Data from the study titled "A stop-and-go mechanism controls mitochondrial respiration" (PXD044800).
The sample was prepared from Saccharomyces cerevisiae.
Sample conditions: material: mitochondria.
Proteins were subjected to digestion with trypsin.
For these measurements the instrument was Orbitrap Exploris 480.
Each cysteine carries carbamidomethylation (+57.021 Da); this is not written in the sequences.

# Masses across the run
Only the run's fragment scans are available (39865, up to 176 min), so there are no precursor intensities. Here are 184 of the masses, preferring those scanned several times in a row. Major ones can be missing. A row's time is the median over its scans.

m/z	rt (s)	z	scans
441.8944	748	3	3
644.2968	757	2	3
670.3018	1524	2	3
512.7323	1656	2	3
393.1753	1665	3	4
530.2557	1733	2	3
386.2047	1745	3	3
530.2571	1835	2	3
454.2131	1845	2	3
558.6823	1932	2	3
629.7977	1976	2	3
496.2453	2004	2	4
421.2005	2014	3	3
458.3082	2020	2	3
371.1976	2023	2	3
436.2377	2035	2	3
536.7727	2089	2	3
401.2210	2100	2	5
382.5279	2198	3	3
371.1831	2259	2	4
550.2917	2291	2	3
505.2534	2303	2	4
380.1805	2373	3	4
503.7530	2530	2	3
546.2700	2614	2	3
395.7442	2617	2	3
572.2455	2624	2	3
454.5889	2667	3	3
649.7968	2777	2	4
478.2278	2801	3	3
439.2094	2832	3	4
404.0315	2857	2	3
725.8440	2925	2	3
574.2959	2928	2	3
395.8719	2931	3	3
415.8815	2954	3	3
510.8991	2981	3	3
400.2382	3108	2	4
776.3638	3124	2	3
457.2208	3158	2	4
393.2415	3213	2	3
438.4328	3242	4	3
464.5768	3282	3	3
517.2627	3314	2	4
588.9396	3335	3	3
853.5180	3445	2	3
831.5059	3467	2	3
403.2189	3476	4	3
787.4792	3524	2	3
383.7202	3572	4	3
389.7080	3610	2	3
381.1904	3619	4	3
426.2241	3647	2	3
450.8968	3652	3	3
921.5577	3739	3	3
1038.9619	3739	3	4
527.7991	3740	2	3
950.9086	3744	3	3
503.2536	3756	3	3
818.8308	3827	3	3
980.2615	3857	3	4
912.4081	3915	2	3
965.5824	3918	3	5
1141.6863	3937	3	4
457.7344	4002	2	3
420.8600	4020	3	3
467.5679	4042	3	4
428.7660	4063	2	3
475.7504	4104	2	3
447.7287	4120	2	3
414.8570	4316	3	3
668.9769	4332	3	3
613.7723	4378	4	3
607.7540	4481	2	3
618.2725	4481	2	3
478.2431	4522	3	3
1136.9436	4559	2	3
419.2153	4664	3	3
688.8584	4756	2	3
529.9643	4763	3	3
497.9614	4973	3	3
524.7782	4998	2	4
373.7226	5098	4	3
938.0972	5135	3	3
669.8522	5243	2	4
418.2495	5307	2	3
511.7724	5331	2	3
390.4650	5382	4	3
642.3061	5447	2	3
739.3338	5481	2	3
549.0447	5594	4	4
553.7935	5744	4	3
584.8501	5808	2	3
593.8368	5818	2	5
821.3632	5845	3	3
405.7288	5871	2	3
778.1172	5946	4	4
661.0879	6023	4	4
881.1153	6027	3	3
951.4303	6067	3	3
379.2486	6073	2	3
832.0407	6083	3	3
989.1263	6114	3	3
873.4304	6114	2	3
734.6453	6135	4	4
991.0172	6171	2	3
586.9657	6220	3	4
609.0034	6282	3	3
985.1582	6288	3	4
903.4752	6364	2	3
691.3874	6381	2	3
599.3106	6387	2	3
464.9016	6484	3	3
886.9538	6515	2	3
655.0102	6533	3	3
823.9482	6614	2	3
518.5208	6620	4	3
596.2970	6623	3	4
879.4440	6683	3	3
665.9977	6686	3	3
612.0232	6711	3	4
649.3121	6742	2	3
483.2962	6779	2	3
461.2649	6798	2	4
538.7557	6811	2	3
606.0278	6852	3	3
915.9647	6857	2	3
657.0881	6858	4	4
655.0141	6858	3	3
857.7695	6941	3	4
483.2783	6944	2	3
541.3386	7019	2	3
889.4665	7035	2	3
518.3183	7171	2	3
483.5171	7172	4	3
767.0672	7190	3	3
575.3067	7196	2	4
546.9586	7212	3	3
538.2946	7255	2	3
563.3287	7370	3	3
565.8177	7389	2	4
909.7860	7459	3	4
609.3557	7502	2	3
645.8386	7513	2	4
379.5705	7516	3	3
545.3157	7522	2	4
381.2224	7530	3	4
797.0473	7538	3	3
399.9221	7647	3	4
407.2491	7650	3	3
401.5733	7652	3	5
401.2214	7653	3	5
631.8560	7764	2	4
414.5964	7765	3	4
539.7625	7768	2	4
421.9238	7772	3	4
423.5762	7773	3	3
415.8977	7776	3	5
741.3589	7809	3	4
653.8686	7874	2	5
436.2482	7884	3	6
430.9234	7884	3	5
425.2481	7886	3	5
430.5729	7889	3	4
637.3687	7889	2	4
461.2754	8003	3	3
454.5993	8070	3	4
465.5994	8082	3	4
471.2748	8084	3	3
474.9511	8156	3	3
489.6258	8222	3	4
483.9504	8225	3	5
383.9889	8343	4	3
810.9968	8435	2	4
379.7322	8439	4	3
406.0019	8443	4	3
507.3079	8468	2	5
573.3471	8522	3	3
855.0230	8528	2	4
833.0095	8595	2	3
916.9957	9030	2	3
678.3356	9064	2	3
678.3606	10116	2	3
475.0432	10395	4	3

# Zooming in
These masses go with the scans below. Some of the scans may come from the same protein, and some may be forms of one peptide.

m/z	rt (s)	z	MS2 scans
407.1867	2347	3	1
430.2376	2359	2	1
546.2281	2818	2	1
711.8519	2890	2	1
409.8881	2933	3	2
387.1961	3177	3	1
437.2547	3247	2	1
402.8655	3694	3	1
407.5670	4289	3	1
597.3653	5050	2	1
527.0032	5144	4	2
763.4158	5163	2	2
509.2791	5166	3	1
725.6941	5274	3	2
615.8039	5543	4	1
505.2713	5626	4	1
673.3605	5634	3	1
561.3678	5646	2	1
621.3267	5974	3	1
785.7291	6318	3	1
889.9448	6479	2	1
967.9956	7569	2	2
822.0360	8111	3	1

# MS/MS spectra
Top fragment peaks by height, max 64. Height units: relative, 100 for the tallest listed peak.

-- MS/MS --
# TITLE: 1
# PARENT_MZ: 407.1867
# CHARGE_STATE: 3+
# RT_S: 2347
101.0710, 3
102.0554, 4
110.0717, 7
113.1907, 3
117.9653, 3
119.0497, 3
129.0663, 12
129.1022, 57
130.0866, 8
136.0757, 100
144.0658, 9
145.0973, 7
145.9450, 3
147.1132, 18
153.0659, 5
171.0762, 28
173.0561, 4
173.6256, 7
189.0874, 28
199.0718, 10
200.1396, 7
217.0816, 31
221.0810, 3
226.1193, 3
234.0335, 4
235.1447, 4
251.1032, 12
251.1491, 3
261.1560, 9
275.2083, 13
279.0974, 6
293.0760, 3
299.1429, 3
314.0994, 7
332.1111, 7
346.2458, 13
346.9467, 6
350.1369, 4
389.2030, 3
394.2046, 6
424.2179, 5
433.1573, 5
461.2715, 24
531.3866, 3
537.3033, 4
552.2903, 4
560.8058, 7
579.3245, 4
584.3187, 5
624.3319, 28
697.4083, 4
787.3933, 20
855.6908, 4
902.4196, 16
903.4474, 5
Assignment: TDTDYYDAKK, very strong
Protein: Acyl-coenzyme A oxidase (POX1, P13711)
Peak identities: {"129.1022": "y1-H2O", "130.0866": "y1-NH3", "136.0757": "Y immonium", "147.1132": "y1", "173.6256": "y3++", "189.0874": "a2", "199.0718": "b2-H2O", "200.1396": "internal AK", "217.0816": "b2", "251.1032": "internal DY-CO", "275.2083": "y2", "279.0974": "internal DY", "314.0994": "internal DTD-H2O", "332.1111": "internal DTD", "346.2458": "y3", "350.1369": "internal YDA", "394.2046": "y6++", "433.1573": "b4", "461.2715": "y4", "624.3319": "y5", "787.3933": "y6", "902.4196": "y7"}

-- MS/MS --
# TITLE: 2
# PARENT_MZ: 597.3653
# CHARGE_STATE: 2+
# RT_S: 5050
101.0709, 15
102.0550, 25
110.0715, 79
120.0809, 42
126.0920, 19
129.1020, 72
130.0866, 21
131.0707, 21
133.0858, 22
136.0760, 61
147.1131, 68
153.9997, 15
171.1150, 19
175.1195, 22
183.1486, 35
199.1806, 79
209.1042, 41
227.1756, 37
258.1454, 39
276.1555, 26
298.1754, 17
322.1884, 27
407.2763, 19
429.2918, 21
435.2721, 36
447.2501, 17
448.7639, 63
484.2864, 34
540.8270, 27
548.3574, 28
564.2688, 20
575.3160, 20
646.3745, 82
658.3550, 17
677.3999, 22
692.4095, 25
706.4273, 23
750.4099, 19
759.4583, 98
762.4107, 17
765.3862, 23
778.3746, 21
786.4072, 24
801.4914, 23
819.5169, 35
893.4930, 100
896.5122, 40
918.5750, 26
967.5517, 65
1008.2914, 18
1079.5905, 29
Assignment: LLAHIGTLVEK, very strong
Protein: Acyl-coenzyme A oxidase (POX1, P13711)
Peak identities: {"102.0550": "E immonium", "110.0715": "H immonium", "129.1020": "y1-H2O", "130.0866": "y1-NH3", "147.1131": "y1", "199.1806": "a2", "209.1042": "internal AH", "227.1756": "b2", "258.1454": "y2-H2O", "276.1555": "y2", "322.1884": "internal LAH", "407.2763": "a4", "435.2721": "b4", "448.7639": "y8++", "484.2864": "y9++", "540.8270": "y10++", "548.3574": "b5", "646.3745": "y6", "706.4273": "b7", "759.4583": "y7", "801.4914": "b8-H2O", "819.5169": "b8", "896.5122": "y8", "918.5750": "b9", "967.5517": "y9"}

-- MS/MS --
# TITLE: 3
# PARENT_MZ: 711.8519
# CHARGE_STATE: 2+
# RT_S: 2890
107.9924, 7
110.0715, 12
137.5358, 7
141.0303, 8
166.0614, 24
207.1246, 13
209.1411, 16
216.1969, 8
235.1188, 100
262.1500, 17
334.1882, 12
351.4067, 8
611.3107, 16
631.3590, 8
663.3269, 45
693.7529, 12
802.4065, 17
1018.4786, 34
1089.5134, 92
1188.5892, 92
Assignment: PHVASESNPIESR, very strong
Protein: Heme A synthase COX15 (COX15, P40086)
Peak identities: {"110.0715": "H immonium", "207.1246": "a2", "235.1188": "b2", "262.1500": "y2", "334.1882": "b3", "663.3269": "y12++", "802.4065": "y7", "1018.4786": "y9", "1089.5134": "y10", "1188.5892": "y11"}

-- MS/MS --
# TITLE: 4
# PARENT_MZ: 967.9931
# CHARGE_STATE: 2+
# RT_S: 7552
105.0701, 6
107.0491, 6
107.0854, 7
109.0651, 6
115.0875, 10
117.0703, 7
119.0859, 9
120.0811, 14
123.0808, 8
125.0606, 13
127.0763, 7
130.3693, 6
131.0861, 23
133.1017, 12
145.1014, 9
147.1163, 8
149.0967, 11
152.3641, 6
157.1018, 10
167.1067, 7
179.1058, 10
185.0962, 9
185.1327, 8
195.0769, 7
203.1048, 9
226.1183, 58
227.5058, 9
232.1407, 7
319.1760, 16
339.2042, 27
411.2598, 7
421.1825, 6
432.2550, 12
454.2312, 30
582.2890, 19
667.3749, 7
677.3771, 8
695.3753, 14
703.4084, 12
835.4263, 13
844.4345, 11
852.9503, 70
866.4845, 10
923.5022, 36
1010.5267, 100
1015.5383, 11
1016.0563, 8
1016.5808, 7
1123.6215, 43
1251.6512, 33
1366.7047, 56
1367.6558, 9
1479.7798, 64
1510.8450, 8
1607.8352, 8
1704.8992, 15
Assignment: TEPQLDQISGYSALLSGR, very strong
Protein: Acyl-coenzyme A oxidase (POX1, P13711)
Peak identities: {"203.1048": "a2", "226.1183": "internal PQ", "232.1407": "y2", "319.1760": "y3", "339.2042": "internal PQL", "432.2550": "y4", "454.2312": "internal PQLD", "582.2890": "internal PQLDQ", "695.3753": "internal PQLDQI", "703.4084": "y7", "844.4345": "y16-NH3++", "852.9503": "y16++", "866.4845": "y8", "923.5022": "y9", "1010.5267": "y10", "1123.6215": "y11", "1251.6512": "y12", "1366.7047": "y13", "1479.7798": "y14", "1607.8352": "y15", "1704.8992": "y16"}

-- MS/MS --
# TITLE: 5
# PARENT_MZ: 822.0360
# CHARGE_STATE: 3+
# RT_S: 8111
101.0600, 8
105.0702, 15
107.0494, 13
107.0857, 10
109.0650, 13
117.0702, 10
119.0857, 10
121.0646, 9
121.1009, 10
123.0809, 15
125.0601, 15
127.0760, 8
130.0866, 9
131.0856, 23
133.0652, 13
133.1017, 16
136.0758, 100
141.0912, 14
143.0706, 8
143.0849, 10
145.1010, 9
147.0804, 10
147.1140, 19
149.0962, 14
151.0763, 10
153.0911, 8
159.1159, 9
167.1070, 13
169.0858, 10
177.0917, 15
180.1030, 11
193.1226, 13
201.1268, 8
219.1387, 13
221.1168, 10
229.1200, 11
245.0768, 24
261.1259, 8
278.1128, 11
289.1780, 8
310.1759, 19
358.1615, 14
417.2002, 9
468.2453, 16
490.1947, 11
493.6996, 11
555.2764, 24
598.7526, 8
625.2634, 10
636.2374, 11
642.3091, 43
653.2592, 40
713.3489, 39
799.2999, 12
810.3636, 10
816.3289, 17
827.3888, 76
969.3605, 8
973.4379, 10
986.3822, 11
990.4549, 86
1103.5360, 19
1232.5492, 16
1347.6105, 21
Assignment: LM[+15.9949]DNYYSTLDELYNASSSAYK, very strong
Protein: Acyl-coenzyme A oxidase (POX1, P13711)
Peak identities: {"130.0866": "y1-NH3", "136.0758": "Y immonium", "147.0804": "y2-NH3++", "147.1140": "y1", "229.1200": "internal LD", "245.0768": "internal DE", "261.1259": "b2", "278.1128": "internal NY", "310.1759": "y2", "358.1615": "internal LDE", "417.2002": "internal STLD", "468.2453": "y4", "490.1947": "b4", "555.2764": "y5", "625.2634": "a5", "636.2374": "b5-NH3", "642.3091": "y6", "653.2592": "b5", "713.3489": "y7", "799.2999": "b6-NH3", "810.3636": "y8-NH3", "816.3289": "b6", "827.3888": "y8", "973.4379": "y9-NH3", "986.3822": "b8-H2O", "990.4549": "y9", "1103.5360": "y10", "1232.5492": "p++", "1347.6105": "y12"}

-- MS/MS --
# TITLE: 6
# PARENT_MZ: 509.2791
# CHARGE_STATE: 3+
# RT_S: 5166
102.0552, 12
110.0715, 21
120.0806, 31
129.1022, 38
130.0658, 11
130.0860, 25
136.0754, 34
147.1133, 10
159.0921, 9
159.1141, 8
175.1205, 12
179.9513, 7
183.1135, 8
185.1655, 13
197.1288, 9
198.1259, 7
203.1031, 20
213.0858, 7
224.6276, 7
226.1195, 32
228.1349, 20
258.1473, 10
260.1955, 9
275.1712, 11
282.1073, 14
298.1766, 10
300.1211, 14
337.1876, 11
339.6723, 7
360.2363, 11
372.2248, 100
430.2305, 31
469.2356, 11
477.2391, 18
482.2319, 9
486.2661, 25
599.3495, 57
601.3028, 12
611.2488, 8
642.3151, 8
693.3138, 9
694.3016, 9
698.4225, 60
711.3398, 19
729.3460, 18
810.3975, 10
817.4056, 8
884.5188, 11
Assignment: TTINPDSVVLNPQK, very strong
Protein: Acyl-coenzyme A oxidase (POX1, P13711)
Peak identities: {"129.1022": "y1-H2O", "130.0860": "y1-NH3", "147.1133": "y1", "198.1259": "internal PQ-CO", "203.1031": "b2", "213.0858": "internal PD", "226.1195": "internal PQ", "228.1349": "internal IN", "258.1473": "y2-NH3", "275.1712": "y2", "282.1073": "internal PDS-H2O", "298.1766": "b3-H2O", "300.1211": "internal PDS", "372.2248": "y3", "430.2305": "b4", "469.2356": "y4-NH3", "486.2661": "y4", "599.3495": "y5", "642.3151": "b6", "698.4225": "y6", "711.3398": "b7-H2O", "729.3460": "b7", "810.3975": "b8-H2O", "884.5188": "y8"}

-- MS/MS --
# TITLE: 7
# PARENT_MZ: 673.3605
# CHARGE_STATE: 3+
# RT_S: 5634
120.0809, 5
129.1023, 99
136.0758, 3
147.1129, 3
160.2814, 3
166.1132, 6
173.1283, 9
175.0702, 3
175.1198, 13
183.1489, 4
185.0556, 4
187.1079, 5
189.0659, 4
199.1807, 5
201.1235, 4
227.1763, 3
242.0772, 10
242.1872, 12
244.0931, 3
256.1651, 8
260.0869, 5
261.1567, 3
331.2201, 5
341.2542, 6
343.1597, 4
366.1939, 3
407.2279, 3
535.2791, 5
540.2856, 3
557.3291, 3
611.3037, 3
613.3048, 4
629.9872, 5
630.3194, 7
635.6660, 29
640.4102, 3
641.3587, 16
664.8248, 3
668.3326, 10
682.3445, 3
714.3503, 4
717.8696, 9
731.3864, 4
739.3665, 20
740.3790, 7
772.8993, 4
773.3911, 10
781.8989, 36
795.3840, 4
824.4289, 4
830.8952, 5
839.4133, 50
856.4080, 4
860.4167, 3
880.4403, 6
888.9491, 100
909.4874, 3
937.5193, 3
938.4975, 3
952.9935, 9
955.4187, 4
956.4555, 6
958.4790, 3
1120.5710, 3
Assignment: IKVDQVNTFLESSPERR, very strong
Protein: Acyl-coenzyme A oxidase (POX1, P13711)
Peak identities: {"120.0809": "F immonium", "166.1132": "y2++", "175.0702": "internal SS", "175.1198": "y1", "242.1872": "b2", "244.0931": "internal DQ", "331.2201": "y2", "341.2542": "b3", "343.1597": "internal VDQ", "366.1939": "y6++", "540.2856": "y4-NH3", "635.6660": "y16+++", "668.3326": "y11++", "714.3503": "y6-NH3", "717.8696": "y12++", "731.3864": "y6", "772.8993": "y13-H2O++", "773.3911": "y13-NH3++", "781.8989": "y13++", "830.8952": "y14-NH3++", "839.4133": "y14++", "860.4167": "y7", "880.4403": "y15-NH3++", "888.9491": "y15++", "952.9935": "y16++", "1120.5710": "y9"}

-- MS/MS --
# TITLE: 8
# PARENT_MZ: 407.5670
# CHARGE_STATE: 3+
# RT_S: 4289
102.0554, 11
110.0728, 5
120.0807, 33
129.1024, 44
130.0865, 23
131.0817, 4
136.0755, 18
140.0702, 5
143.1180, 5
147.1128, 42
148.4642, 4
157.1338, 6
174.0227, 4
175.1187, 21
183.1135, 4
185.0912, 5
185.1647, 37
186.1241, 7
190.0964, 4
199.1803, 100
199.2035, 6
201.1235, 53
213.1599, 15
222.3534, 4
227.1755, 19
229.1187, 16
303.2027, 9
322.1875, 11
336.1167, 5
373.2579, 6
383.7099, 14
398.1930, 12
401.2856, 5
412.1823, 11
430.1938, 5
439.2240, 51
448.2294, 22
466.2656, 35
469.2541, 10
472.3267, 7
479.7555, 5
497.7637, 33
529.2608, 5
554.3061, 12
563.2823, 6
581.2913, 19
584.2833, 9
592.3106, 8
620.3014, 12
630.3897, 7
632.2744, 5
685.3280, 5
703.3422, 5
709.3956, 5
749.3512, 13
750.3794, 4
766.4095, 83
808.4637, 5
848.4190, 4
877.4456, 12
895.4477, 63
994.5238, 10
Assignment: LIVEGKDYGVK, very strong
Protein: Acyl-coenzyme A oxidase (POX1, P13711)
Peak identities: {"102.0554": "E immonium", "129.1024": "y1-H2O", "130.0865": "y1-NH3", "136.0755": "Y immonium", "147.1128": "y1", "185.1647": "internal IV-CO", "186.1241": "internal GK", "199.1803": "a2", "201.1235": "internal VE-CO", "213.1599": "internal IV", "227.1755": "b2", "229.1187": "internal VE", "303.2027": "y3", "336.1167": "internal DYG", "383.7099": "y7++", "430.1938": "internal EGKD", "439.2240": "y8-H2O++", "448.2294": "y8++", "466.2656": "y4", "497.7637": "y9++", "554.3061": "y10++", "563.2823": "y5-H2O", "581.2913": "y5", "766.4095": "y7", "877.4456": "y8-H2O", "895.4477": "y8", "994.5238": "y9"}

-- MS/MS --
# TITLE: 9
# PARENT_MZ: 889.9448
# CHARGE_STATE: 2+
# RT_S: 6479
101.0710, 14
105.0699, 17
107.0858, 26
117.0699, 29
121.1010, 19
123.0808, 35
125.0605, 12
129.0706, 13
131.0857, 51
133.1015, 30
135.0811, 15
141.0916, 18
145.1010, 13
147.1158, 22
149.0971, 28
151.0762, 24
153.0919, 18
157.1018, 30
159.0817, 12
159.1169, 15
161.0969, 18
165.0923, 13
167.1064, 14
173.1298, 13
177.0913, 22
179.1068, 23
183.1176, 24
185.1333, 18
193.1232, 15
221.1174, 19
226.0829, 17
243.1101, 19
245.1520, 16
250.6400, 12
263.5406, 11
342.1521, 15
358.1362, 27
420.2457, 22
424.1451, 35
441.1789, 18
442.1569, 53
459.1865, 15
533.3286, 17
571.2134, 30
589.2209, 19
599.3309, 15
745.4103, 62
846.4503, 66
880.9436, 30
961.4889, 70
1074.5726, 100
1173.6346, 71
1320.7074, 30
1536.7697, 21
Assignment: QNDTFVIDTPDLTATK, very strong
Protein: Acyl-coenzyme A oxidase (POX1, P13711)
Peak identities: {"101.0710": "a1", "226.0829": "b2-NH3", "243.1101": "b2", "358.1362": "b3", "420.2457": "y4", "441.1789": "b4-H2O", "442.1569": "b4-NH3", "459.1865": "b4", "533.3286": "y5", "589.2209": "b5-NH3", "745.4103": "y7", "846.4503": "y8", "880.9436": "p-H2O++", "961.4889": "y9", "1074.5726": "y10", "1173.6346": "y11", "1320.7074": "y12", "1536.7697": "y14"}

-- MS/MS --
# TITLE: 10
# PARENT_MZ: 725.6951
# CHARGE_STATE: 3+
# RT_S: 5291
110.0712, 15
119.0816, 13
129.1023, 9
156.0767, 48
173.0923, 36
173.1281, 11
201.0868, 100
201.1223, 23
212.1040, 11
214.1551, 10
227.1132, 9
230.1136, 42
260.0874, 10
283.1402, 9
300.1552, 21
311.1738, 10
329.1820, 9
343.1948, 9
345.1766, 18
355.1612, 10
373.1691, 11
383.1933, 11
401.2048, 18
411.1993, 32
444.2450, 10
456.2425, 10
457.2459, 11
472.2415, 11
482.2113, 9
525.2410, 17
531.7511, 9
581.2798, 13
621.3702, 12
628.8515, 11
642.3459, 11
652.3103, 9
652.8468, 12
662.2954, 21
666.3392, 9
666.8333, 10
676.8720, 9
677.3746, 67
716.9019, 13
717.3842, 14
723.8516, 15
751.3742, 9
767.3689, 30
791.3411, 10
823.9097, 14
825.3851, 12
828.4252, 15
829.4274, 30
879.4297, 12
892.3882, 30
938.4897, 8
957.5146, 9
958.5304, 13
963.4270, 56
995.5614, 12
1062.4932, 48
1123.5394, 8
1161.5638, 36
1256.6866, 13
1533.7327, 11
Assignment: no confident match

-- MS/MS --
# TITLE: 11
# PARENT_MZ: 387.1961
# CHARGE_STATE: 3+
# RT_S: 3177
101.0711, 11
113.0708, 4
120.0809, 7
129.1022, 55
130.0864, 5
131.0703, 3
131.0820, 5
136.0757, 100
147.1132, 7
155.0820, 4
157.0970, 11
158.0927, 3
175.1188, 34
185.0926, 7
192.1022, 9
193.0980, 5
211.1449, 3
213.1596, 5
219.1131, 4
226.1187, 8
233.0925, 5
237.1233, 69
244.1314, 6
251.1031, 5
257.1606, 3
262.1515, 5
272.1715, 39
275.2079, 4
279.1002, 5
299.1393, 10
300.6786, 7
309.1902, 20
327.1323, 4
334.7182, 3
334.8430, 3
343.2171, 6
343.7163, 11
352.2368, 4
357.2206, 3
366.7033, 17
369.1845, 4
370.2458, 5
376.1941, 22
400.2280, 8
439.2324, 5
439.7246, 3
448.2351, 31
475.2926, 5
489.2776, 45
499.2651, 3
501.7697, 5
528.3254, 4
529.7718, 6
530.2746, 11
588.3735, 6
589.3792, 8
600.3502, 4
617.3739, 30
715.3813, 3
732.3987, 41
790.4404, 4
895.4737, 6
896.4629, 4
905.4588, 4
Assignment: TYYDKLNSR, very strong
Protein: Acyl-coenzyme A oxidase (POX1, P13711)
Peak identities: {"136.0757": "Y immonium", "158.0927": "y1-NH3", "175.1188": "y1", "237.1233": "a2", "244.1314": "internal DK", "251.1031": "internal YD-CO", "262.1515": "y2", "279.1002": "internal YD", "299.1393": "internal YY-CO", "300.6786": "y5-NH3++", "309.1902": "y5++", "327.1323": "internal YY", "366.7033": "y6++", "376.1941": "y3", "439.2324": "y7-H2O++", "439.7246": "y7-NH3++", "448.2351": "y7++", "489.2776": "y4", "529.7718": "y8++", "600.3502": "y5-NH3", "617.3739": "y5", "732.3987": "y6"}

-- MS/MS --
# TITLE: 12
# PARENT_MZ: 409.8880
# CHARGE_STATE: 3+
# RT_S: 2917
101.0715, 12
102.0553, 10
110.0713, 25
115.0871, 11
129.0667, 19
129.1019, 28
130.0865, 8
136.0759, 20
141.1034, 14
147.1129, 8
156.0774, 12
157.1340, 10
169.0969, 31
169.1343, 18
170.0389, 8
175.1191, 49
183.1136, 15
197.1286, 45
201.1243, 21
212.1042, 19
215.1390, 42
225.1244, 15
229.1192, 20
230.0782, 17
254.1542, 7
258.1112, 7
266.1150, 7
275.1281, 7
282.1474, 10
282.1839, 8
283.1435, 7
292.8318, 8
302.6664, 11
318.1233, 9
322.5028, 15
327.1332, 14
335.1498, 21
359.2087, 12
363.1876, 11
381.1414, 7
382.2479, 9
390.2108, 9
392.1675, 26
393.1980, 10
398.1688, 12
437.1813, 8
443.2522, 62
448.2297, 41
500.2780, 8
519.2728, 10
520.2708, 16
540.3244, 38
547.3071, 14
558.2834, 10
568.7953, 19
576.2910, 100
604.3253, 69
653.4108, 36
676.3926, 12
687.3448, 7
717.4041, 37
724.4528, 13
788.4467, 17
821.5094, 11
Assignment: LDNPAIGPM[+15.9949]RK, very strong
Protein: Heme A synthase COX15 (COX15, P40086)
Peak identities: {"129.1019": "y1-H2O", "130.0865": "y1-NH3", "147.1129": "y1", "201.1243": "a2", "229.1192": "b2", "282.1839": "internal PAI", "283.1435": "internal NPA", "302.6664": "y5++", "327.1332": "internal DNP", "359.2087": "y6++", "398.1688": "internal DNPA", "443.2522": "y8++", "500.2780": "y9++", "540.3244": "y5-CH4SO", "547.3071": "y4", "604.3253": "y5", "653.4108": "y6-CH4SO", "717.4041": "y6", "724.4528": "y7-CH4SO", "788.4467": "y7"}

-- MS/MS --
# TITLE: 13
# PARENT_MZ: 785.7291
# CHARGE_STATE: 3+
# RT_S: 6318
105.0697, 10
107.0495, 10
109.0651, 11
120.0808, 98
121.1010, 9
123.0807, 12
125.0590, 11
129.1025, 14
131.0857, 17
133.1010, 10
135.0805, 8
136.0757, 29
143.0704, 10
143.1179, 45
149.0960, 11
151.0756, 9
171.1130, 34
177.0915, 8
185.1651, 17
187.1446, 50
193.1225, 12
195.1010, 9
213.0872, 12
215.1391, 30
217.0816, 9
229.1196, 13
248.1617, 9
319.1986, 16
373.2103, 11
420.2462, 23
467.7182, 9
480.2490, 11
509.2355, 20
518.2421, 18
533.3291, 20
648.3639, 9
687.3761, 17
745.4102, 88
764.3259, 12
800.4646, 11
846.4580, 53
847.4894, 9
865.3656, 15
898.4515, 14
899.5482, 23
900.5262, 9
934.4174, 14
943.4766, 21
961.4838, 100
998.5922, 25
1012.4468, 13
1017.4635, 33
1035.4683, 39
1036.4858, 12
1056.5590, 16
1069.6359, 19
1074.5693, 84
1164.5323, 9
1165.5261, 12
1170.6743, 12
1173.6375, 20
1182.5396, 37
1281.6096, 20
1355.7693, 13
Against scan 9, this peptide measures about 576.29 Da heavier. Recurring here: that scan's y4, y5, y7, y8, y9, y10 and y11. Moved by the same mass: that scan's b4 to 1035.4683 (b9 here).
Assignment: AVYDKQNDTFVIDTPDLTATK, very strong
Protein: Acyl-coenzyme A oxidase (POX1, P13711)
Peak identities: {"120.0808": "F immonium", "129.1025": "y1-H2O", "136.0757": "Y immonium", "143.1179": "a2", "171.1130": "b2", "187.1446": "internal LT-CO", "213.0872": "internal PD", "215.1391": "internal LT", "217.0816": "internal DT", "229.1196": "internal ID", "248.1617": "y2", "319.1986": "y3", "373.2103": "y7++", "420.2462": "y4", "467.7182": "b8++", "509.2355": "b9-H2O++", "518.2421": "b9++", "533.3291": "y5", "648.3639": "y6", "745.4102": "y7", "846.4580": "y8", "943.4766": "y9-H2O", "961.4838": "y9", "1017.4635": "b9-H2O", "1035.4683": "b9", "1056.5590": "y10-H2O", "1074.5693": "y10", "1164.5323": "b10-H2O", "1165.5261": "b10-NH3", "1173.6375": "y11", "1182.5396": "b10", "1281.6096": "b11"}

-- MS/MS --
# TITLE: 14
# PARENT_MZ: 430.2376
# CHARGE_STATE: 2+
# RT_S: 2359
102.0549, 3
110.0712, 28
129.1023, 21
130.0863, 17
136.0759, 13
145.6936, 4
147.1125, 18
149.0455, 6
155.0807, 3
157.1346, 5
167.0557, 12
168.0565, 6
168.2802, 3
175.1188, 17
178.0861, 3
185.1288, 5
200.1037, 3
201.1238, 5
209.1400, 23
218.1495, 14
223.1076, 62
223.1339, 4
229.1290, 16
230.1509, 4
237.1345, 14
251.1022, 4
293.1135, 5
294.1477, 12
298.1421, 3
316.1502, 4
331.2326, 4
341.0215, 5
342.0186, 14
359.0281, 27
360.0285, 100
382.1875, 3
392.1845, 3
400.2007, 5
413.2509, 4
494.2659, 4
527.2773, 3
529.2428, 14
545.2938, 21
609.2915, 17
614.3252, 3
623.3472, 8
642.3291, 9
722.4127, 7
Assignment: HVYEIAK, very strong
Protein: Large ribosomal subunit protein uL11m (MRPL19, P53875)
Peak identities: {"102.0549": "E immonium", "110.0712": "H immonium", "129.1023": "y1-H2O", "130.0863": "y1-NH3", "136.0759": "Y immonium", "147.1125": "y1", "201.1238": "y2-NH3", "209.1400": "a2", "218.1495": "y2", "237.1345": "b2", "331.2326": "y3", "382.1875": "b3-H2O", "392.1845": "internal VYE", "400.2007": "b3", "529.2428": "b4", "623.3472": "y5", "642.3291": "b5", "722.4127": "y6"}

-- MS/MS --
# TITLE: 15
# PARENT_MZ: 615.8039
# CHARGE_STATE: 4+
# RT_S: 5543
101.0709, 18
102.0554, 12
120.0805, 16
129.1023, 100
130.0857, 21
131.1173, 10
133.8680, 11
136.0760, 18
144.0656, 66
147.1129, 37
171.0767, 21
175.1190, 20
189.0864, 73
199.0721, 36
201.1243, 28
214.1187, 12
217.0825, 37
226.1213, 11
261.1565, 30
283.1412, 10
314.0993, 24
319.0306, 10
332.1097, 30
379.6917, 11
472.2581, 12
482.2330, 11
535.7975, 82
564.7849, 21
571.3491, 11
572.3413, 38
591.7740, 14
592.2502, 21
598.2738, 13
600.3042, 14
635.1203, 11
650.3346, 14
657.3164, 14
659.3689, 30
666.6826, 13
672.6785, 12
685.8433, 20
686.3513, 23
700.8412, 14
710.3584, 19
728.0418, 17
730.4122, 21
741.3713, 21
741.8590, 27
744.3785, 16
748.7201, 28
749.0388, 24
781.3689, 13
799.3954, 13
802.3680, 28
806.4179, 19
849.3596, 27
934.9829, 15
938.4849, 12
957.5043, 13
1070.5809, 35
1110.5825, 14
Assignment: DTDLM[+15.9949]KELQANDPDKASPLTNK, very strong
Protein: Acyl-coenzyme A oxidase (POX1, P13711)
Peak identities: {"101.0709": "Q immonium", "102.0554": "E immonium", "129.1023": "y1-H2O", "130.0857": "y1-NH3", "147.1129": "y1", "189.0864": "a2", "199.0721": "b2-H2O", "217.0825": "b2", "261.1565": "y2", "314.0993": "b3-H2O", "332.1097": "b3", "535.7975": "y10++", "572.3413": "y5", "650.3346": "y12++", "659.3689": "y6", "672.6785": "y18+++", "685.8433": "y13++", "686.3513": "y13++ isotope", "710.3584": "y19+++", "730.4122": "y7", "741.3713": "y14-NH3++", "748.7201": "y20+++", "806.4179": "y15++", "849.3596": "b7", "934.9829": "y17++", "1070.5809": "y10"}

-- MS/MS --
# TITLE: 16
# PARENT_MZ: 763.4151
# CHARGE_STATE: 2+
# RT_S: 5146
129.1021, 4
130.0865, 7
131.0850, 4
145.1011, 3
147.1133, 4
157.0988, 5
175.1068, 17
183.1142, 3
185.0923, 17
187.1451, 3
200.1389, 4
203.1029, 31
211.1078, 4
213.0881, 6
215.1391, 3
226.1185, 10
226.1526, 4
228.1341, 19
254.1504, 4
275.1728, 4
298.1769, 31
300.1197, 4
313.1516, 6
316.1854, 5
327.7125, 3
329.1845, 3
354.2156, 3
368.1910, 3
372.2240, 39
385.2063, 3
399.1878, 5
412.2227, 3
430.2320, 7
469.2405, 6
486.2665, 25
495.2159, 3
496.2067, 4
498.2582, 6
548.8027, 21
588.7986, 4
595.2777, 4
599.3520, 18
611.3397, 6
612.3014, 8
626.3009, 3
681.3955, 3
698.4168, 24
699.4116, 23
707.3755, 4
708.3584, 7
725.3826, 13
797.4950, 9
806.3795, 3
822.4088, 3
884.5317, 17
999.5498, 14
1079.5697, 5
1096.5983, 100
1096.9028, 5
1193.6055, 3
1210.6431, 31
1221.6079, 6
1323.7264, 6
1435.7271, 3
The same neutral mass as scan 6, in a different charge state and at about the same time. The peaks in common include that scan's b4, y1, y2, y3, y4, y5, y6 and y8.
Assignment: TTINPDSVVLNPQK, very strong
Protein: Acyl-coenzyme A oxidase (POX1, P13711)
Peak identities: {"129.1021": "y1-H2O", "130.0865": "y1-NH3", "147.1133": "y1", "175.1068": "a2", "185.0923": "b2-H2O", "187.1451": "internal TI-CO", "200.1389": "internal IN-CO", "203.1029": "b2", "213.0881": "internal PD", "215.1391": "internal TI", "226.1185": "internal PQ", "228.1341": "internal IN", "275.1728": "y2", "298.1769": "b3-H2O", "300.1197": "internal PDS", "316.1854": "b3", "329.1845": "internal TIN", "354.2156": "y3-H2O", "372.2240": "y3", "399.1878": "internal PDSV", "412.2227": "b4-H2O", "430.2320": "b4", "469.2405": "y4-NH3", "486.2665": "y4", "498.2582": "internal PDSVV", "548.8027": "y10++", "599.3520": "y5", "611.3397": "internal PDSVVL", "681.3955": "y6-NH3", "698.4168": "y6", "797.4950": "y7", "884.5317": "y8", "999.5498": "y9", "1079.5697": "y10-NH3", "1096.5983": "y10", "1193.6055": "y11-NH3", "1210.6431": "y11", "1323.7264": "y12"}

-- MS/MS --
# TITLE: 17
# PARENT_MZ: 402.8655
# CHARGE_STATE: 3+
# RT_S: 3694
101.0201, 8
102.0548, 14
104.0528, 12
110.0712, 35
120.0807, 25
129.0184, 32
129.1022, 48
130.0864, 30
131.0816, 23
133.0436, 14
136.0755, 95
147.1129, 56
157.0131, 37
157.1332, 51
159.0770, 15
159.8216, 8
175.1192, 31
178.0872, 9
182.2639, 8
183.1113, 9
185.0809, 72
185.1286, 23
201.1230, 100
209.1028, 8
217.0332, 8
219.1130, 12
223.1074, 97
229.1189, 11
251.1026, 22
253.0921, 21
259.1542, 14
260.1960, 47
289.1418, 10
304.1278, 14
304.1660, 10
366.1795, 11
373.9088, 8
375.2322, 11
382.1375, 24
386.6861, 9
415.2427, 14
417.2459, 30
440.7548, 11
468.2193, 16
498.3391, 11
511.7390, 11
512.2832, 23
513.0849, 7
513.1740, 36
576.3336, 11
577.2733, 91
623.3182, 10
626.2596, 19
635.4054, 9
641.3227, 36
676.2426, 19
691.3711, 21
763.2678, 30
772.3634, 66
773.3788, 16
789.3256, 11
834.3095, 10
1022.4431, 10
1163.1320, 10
Assignment: LASYMEHDIK, very strong
Protein: Acyl-coenzyme A oxidase (POX1, P13711)
Peak identities: {"102.0548": "E immonium", "104.0528": "M immonium", "110.0712": "H immonium", "129.1022": "y1-H2O", "130.0864": "y1-NH3", "136.0755": "Y immonium", "147.1129": "y1", "157.1332": "a2", "185.1286": "b2", "260.1960": "y2", "366.1795": "internal HDI", "382.1375": "internal EHD", "386.6861": "y6++", "468.2193": "y7++", "511.7390": "y8++", "512.2832": "y4", "513.1740": "internal MEHD", "623.3182": "y5-H2O", "641.3227": "y5", "772.3634": "y6", "1022.4431": "y8"}

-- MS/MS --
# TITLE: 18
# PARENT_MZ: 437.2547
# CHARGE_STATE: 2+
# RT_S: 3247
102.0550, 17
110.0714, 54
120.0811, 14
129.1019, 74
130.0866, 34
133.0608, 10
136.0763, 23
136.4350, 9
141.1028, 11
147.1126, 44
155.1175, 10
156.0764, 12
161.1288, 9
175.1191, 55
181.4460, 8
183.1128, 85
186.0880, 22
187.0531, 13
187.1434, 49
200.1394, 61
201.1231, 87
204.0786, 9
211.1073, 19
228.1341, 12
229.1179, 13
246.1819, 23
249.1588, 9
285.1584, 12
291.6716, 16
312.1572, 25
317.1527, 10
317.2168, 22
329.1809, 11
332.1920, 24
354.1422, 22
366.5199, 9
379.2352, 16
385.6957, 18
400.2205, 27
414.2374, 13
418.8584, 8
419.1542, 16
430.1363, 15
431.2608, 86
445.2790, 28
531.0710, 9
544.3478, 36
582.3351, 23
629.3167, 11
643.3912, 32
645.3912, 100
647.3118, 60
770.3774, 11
Assignment: EVTINAVK, very strong
Protein: Protoporphyrinogen oxidase (HEM14, P40012)
Peak identities: {"102.0550": "a1", "129.1019": "y1-H2O", "130.0866": "y1-NH3", "147.1126": "y1", "201.1231": "a2", "211.1073": "b2-H2O", "229.1179": "b2", "246.1819": "y2", "312.1572": "b3-H2O", "317.2168": "y3", "329.1809": "internal TIN", "400.2205": "internal TINA", "414.2374": "y4-NH3", "431.2608": "y4", "544.3478": "y5", "645.3912": "y6"}

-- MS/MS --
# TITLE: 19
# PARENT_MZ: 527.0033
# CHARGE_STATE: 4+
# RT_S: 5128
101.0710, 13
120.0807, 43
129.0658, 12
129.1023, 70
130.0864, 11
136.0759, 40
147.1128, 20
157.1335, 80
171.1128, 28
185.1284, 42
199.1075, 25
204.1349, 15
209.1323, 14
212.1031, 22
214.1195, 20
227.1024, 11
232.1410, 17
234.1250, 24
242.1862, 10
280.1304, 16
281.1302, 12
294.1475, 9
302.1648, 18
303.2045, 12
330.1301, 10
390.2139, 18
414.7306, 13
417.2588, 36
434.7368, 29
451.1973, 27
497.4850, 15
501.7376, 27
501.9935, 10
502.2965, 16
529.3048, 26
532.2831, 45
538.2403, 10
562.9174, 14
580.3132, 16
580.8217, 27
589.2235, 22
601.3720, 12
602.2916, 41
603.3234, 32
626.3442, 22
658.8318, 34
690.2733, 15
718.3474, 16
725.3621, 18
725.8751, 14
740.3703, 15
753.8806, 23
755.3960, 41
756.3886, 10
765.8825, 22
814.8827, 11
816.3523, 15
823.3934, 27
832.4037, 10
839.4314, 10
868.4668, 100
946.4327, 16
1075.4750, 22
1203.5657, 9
Assignment: unassigned

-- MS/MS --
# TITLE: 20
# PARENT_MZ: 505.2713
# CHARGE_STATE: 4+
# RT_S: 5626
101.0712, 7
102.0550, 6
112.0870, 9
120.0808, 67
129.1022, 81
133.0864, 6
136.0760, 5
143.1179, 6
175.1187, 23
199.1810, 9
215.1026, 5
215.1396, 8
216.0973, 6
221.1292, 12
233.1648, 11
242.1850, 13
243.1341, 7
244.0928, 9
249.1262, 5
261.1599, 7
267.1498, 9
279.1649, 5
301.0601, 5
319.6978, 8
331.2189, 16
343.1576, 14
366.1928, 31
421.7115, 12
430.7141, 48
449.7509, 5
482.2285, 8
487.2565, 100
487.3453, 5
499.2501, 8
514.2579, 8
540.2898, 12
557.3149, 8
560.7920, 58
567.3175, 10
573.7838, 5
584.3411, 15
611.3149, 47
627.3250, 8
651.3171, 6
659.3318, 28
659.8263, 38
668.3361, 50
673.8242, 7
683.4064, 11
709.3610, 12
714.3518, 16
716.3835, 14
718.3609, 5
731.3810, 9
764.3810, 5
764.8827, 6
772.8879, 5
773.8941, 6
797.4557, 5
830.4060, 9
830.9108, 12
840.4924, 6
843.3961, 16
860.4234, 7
Same neutral mass as scan 7, in a different charge state and at about the same time. The peaks in common include that scan's b2, y1, y2, y6, y6++, y7 and y11++.
Assignment: IKVDQVNTFLESSPERR, very strong
Protein: Acyl-coenzyme A oxidase (POX1, P13711)
Peak identities: {"101.0712": "Q immonium", "102.0550": "E immonium", "112.0870": "R-NH3 immonium", "120.0808": "F immonium", "175.1187": "y1", "215.1026": "internal VD", "215.1396": "internal LE-CO", "216.0973": "internal NT", "233.1648": "internal FL-CO", "242.1850": "b2", "243.1341": "internal LE", "244.0928": "internal DQ", "261.1599": "internal FL", "279.1649": "y4++", "331.2189": "y2", "366.1928": "y6++", "421.7115": "y7-H2O++", "430.7141": "y7++", "449.7509": "b8++", "487.2565": "y8++", "540.2898": "y4-NH3", "557.3149": "y4", "560.7920": "y9++", "567.3175": "b5-NH3", "584.3411": "b5", "611.3149": "y10++", "627.3250": "y5-NH3", "659.3318": "y11-H2O++", "659.8263": "y11-NH3++", "668.3361": "y11++", "683.4064": "b6", "709.3610": "y12-NH3++", "714.3518": "y6-NH3", "731.3810": "y6", "772.8879": "y13-H2O++", "797.4557": "b7", "830.4060": "y14-H2O++", "830.9108": "y14-NH3++", "843.3961": "y7-NH3", "860.4234": "y7"}

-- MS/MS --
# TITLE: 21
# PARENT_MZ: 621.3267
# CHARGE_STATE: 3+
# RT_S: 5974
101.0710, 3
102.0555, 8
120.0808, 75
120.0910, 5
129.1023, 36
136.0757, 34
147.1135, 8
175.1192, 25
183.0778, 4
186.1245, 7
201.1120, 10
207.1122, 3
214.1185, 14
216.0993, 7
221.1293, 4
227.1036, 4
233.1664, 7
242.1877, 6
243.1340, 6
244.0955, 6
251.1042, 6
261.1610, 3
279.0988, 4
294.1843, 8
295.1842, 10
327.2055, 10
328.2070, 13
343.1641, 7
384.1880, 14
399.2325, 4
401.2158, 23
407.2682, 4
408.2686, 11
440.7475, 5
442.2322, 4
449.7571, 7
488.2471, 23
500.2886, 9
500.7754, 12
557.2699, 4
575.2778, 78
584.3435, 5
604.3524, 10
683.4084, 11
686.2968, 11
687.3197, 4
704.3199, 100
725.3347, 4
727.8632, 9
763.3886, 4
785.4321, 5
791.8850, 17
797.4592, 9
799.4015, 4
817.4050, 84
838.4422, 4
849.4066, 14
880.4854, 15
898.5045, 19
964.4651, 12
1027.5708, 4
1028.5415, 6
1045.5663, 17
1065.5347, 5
Relative to scan 20, the neutral mass is about 156.10 Da lighter. The peaks in common include that scan's b2, b5, b6, b7, b8++ and y1. Shifted by that mass, divided by the ion's charge: scan 20's y4 to 401.2158 (y3 here), y4++ to 201.1120 (y3++ here), y6 to 575.2778 (y5 here), y7 to 704.3199 (y6 here).
Assignment: IKVDQVNTFLESSPER, very strong
Protein: Acyl-coenzyme A oxidase (POX1, P13711)
Peak identities: {"101.0710": "Q immonium", "102.0555": "E immonium", "120.0808": "F immonium", "175.1192": "y1", "186.1245": "internal VN-CO", "201.1120": "y3++", "214.1185": "internal VN", "216.0993": "internal NT", "227.1036": "internal PE", "233.1664": "internal FL-CO", "242.1877": "b2", "243.1340": "internal LE", "244.0955": "internal DQ", "261.1610": "internal FL", "343.1641": "internal VDQ", "384.1880": "y3-NH3", "399.2325": "b7++", "401.2158": "y3", "440.7475": "b8-H2O++", "442.2322": "internal VDQV", "449.7571": "b8++", "488.2471": "y4", "557.2699": "y5-H2O", "575.2778": "y5", "584.3435": "b5", "683.4084": "b6", "686.2968": "y6-H2O", "704.3199": "y6", "797.4592": "b7", "799.4015": "y7-H2O", "817.4050": "y7", "880.4854": "b8-H2O", "898.5045": "b8", "964.4651": "y8", "1027.5708": "b9-H2O", "1028.5415": "b9-NH3", "1045.5663": "b9", "1065.5347": "y9"}

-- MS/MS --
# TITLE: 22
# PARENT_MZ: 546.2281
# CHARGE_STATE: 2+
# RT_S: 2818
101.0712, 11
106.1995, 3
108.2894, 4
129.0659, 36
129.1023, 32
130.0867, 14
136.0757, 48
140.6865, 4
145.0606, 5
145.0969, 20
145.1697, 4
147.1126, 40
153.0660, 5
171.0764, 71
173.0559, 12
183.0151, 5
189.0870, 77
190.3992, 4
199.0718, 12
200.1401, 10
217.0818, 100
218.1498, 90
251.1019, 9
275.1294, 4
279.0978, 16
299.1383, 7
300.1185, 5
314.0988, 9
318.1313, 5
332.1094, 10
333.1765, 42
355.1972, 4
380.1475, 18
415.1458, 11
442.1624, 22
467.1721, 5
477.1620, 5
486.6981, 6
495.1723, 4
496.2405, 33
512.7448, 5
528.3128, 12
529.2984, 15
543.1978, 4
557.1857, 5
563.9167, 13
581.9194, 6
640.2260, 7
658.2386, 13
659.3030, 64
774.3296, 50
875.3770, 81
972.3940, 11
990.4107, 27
Against scan 1, this peptide measures about 128.10 Da lighter. Shared peaks include that scan's b2 and y1. Shifted by that mass: scan 1's y3 to 218.1498 (y2 here), y4 to 333.1765 (y3 here), y5 to 496.2405 (y4 here), y6 to 659.3030 (y5 here), y7 to 774.3296 (y6 here).
Assignment: TDTDYYDAK, very strong
Protein: Acyl-coenzyme A oxidase (POX1, P13711)
Peak identities: {"129.1023": "y1-H2O", "130.0867": "y1-NH3", "136.0757": "Y immonium", "147.1126": "y1", "189.0870": "a2", "199.0718": "b2-H2O", "200.1401": "y2-H2O", "217.0818": "b2", "218.1498": "y2", "251.1019": "internal DY-CO", "279.0978": "internal DY", "300.1185": "b3-H2O", "314.0988": "internal DTD-H2O", "318.1313": "b3", "332.1094": "internal DTD", "333.1765": "y3", "380.1475": "internal TDY", "415.1458": "b4-H2O", "442.1624": "internal DYY", "486.6981": "y8-H2O++", "495.1723": "internal DTDY", "496.2405": "y4", "557.1857": "internal DYYD", "659.3030": "y5", "774.3296": "y6", "875.3770": "y7", "972.3940": "y8-H2O", "990.4107": "y8"}

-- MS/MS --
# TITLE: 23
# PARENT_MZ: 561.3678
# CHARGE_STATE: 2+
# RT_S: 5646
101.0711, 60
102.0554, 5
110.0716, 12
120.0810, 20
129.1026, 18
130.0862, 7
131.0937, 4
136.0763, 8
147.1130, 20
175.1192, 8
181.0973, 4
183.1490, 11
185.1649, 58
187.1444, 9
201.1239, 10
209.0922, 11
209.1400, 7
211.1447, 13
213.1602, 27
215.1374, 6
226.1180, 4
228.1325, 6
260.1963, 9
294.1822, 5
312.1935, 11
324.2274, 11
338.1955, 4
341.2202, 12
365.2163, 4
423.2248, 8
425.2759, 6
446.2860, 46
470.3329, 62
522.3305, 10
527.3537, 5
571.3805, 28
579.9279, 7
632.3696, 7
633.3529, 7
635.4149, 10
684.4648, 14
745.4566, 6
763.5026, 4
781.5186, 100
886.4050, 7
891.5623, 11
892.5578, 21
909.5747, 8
Assignment: LVQPITPIIK, very strong
Protein: Cytochrome c oxidase assembly protein COX18, mitochondrial (COX18, P53239)
Peak identities: {"101.0711": "Q immonium", "129.1026": "y1-H2O", "130.0862": "y1-NH3", "147.1130": "y1", "183.1490": "internal PI-CO", "185.1649": "a2", "187.1444": "internal IT-CO", "211.1447": "internal PI", "213.1602": "b2", "215.1374": "internal IT", "226.1180": "internal QP", "228.1325": "internal VQ", "260.1963": "y2", "294.1822": "internal PIT-H2O", "312.1935": "internal PIT", "324.2274": "internal PII", "341.2202": "b3", "425.2759": "internal ITPI", "446.2860": "y8-H2O++", "470.3329": "y4", "522.3305": "internal PITPI", "571.3805": "y5", "635.4149": "internal PITPII", "684.4648": "y6", "763.5026": "y7-H2O", "781.5186": "y7", "891.5623": "y8-H2O", "892.5578": "y8-NH3", "909.5747": "y8"}

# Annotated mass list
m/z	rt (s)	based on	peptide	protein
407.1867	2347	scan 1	TDTDYYDAKK	POX1
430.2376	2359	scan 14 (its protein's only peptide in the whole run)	HVYEIAK	MRPL19 (rests on one peptide)
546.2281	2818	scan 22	TDTDYYDAK	POX1
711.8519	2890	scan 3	PHVASESNPIESR	COX15
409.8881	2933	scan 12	LDNPAIGPM[+15.9949]RK	COX15
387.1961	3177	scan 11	TYYDKLNSR	POX1
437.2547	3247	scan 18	EVTINAVK	HEM14
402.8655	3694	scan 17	LASYMEHDIK	POX1
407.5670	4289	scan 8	LIVEGKDYGVK	POX1
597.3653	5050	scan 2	LLAHIGTLVEK	POX1
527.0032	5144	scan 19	unassigned	-
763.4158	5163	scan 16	TTINPDSVVLNPQK	POX1
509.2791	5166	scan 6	TTINPDSVVLNPQK	POX1
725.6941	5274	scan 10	unassigned	-
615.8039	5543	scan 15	DTDLM[+15.9949]KELQANDPDKASPLTNK	POX1
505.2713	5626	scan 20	IKVDQVNTFLESSPERR	POX1
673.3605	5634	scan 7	IKVDQVNTFLESSPERR	POX1
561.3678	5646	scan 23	LVQPITPIIK	COX18
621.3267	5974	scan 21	IKVDQVNTFLESSPER	POX1
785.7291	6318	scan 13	AVYDKQNDTFVIDTPDLTATK	POX1
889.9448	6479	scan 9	QNDTFVIDTPDLTATK	POX1
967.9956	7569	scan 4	TEPQLDQISGYSALLSGR	POX1
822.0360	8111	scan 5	LM[+15.9949]DNYYSTLDELYNASSSAYK	POX1

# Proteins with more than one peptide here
- Scans 1, 2, 4, 5, 6, 7, 8, 9, 11, 13, 15, 16, 17, 20, 21 and 22: 14 peptides of Acyl-coenzyme A oxidase (POX1, P13711). These scans cover residues 5-18, 29-45, 63-72, 86-95, 103-124, 204-224, 243-253, 321-338, 404-424, 561-571 and 597-605 of its 748 residues.
- Scans 3 and 12: 2 peptides of Heme A synthase COX15 (COX15, P40086). These scans cover residues 67-79 and 283-293 of its 486 residues.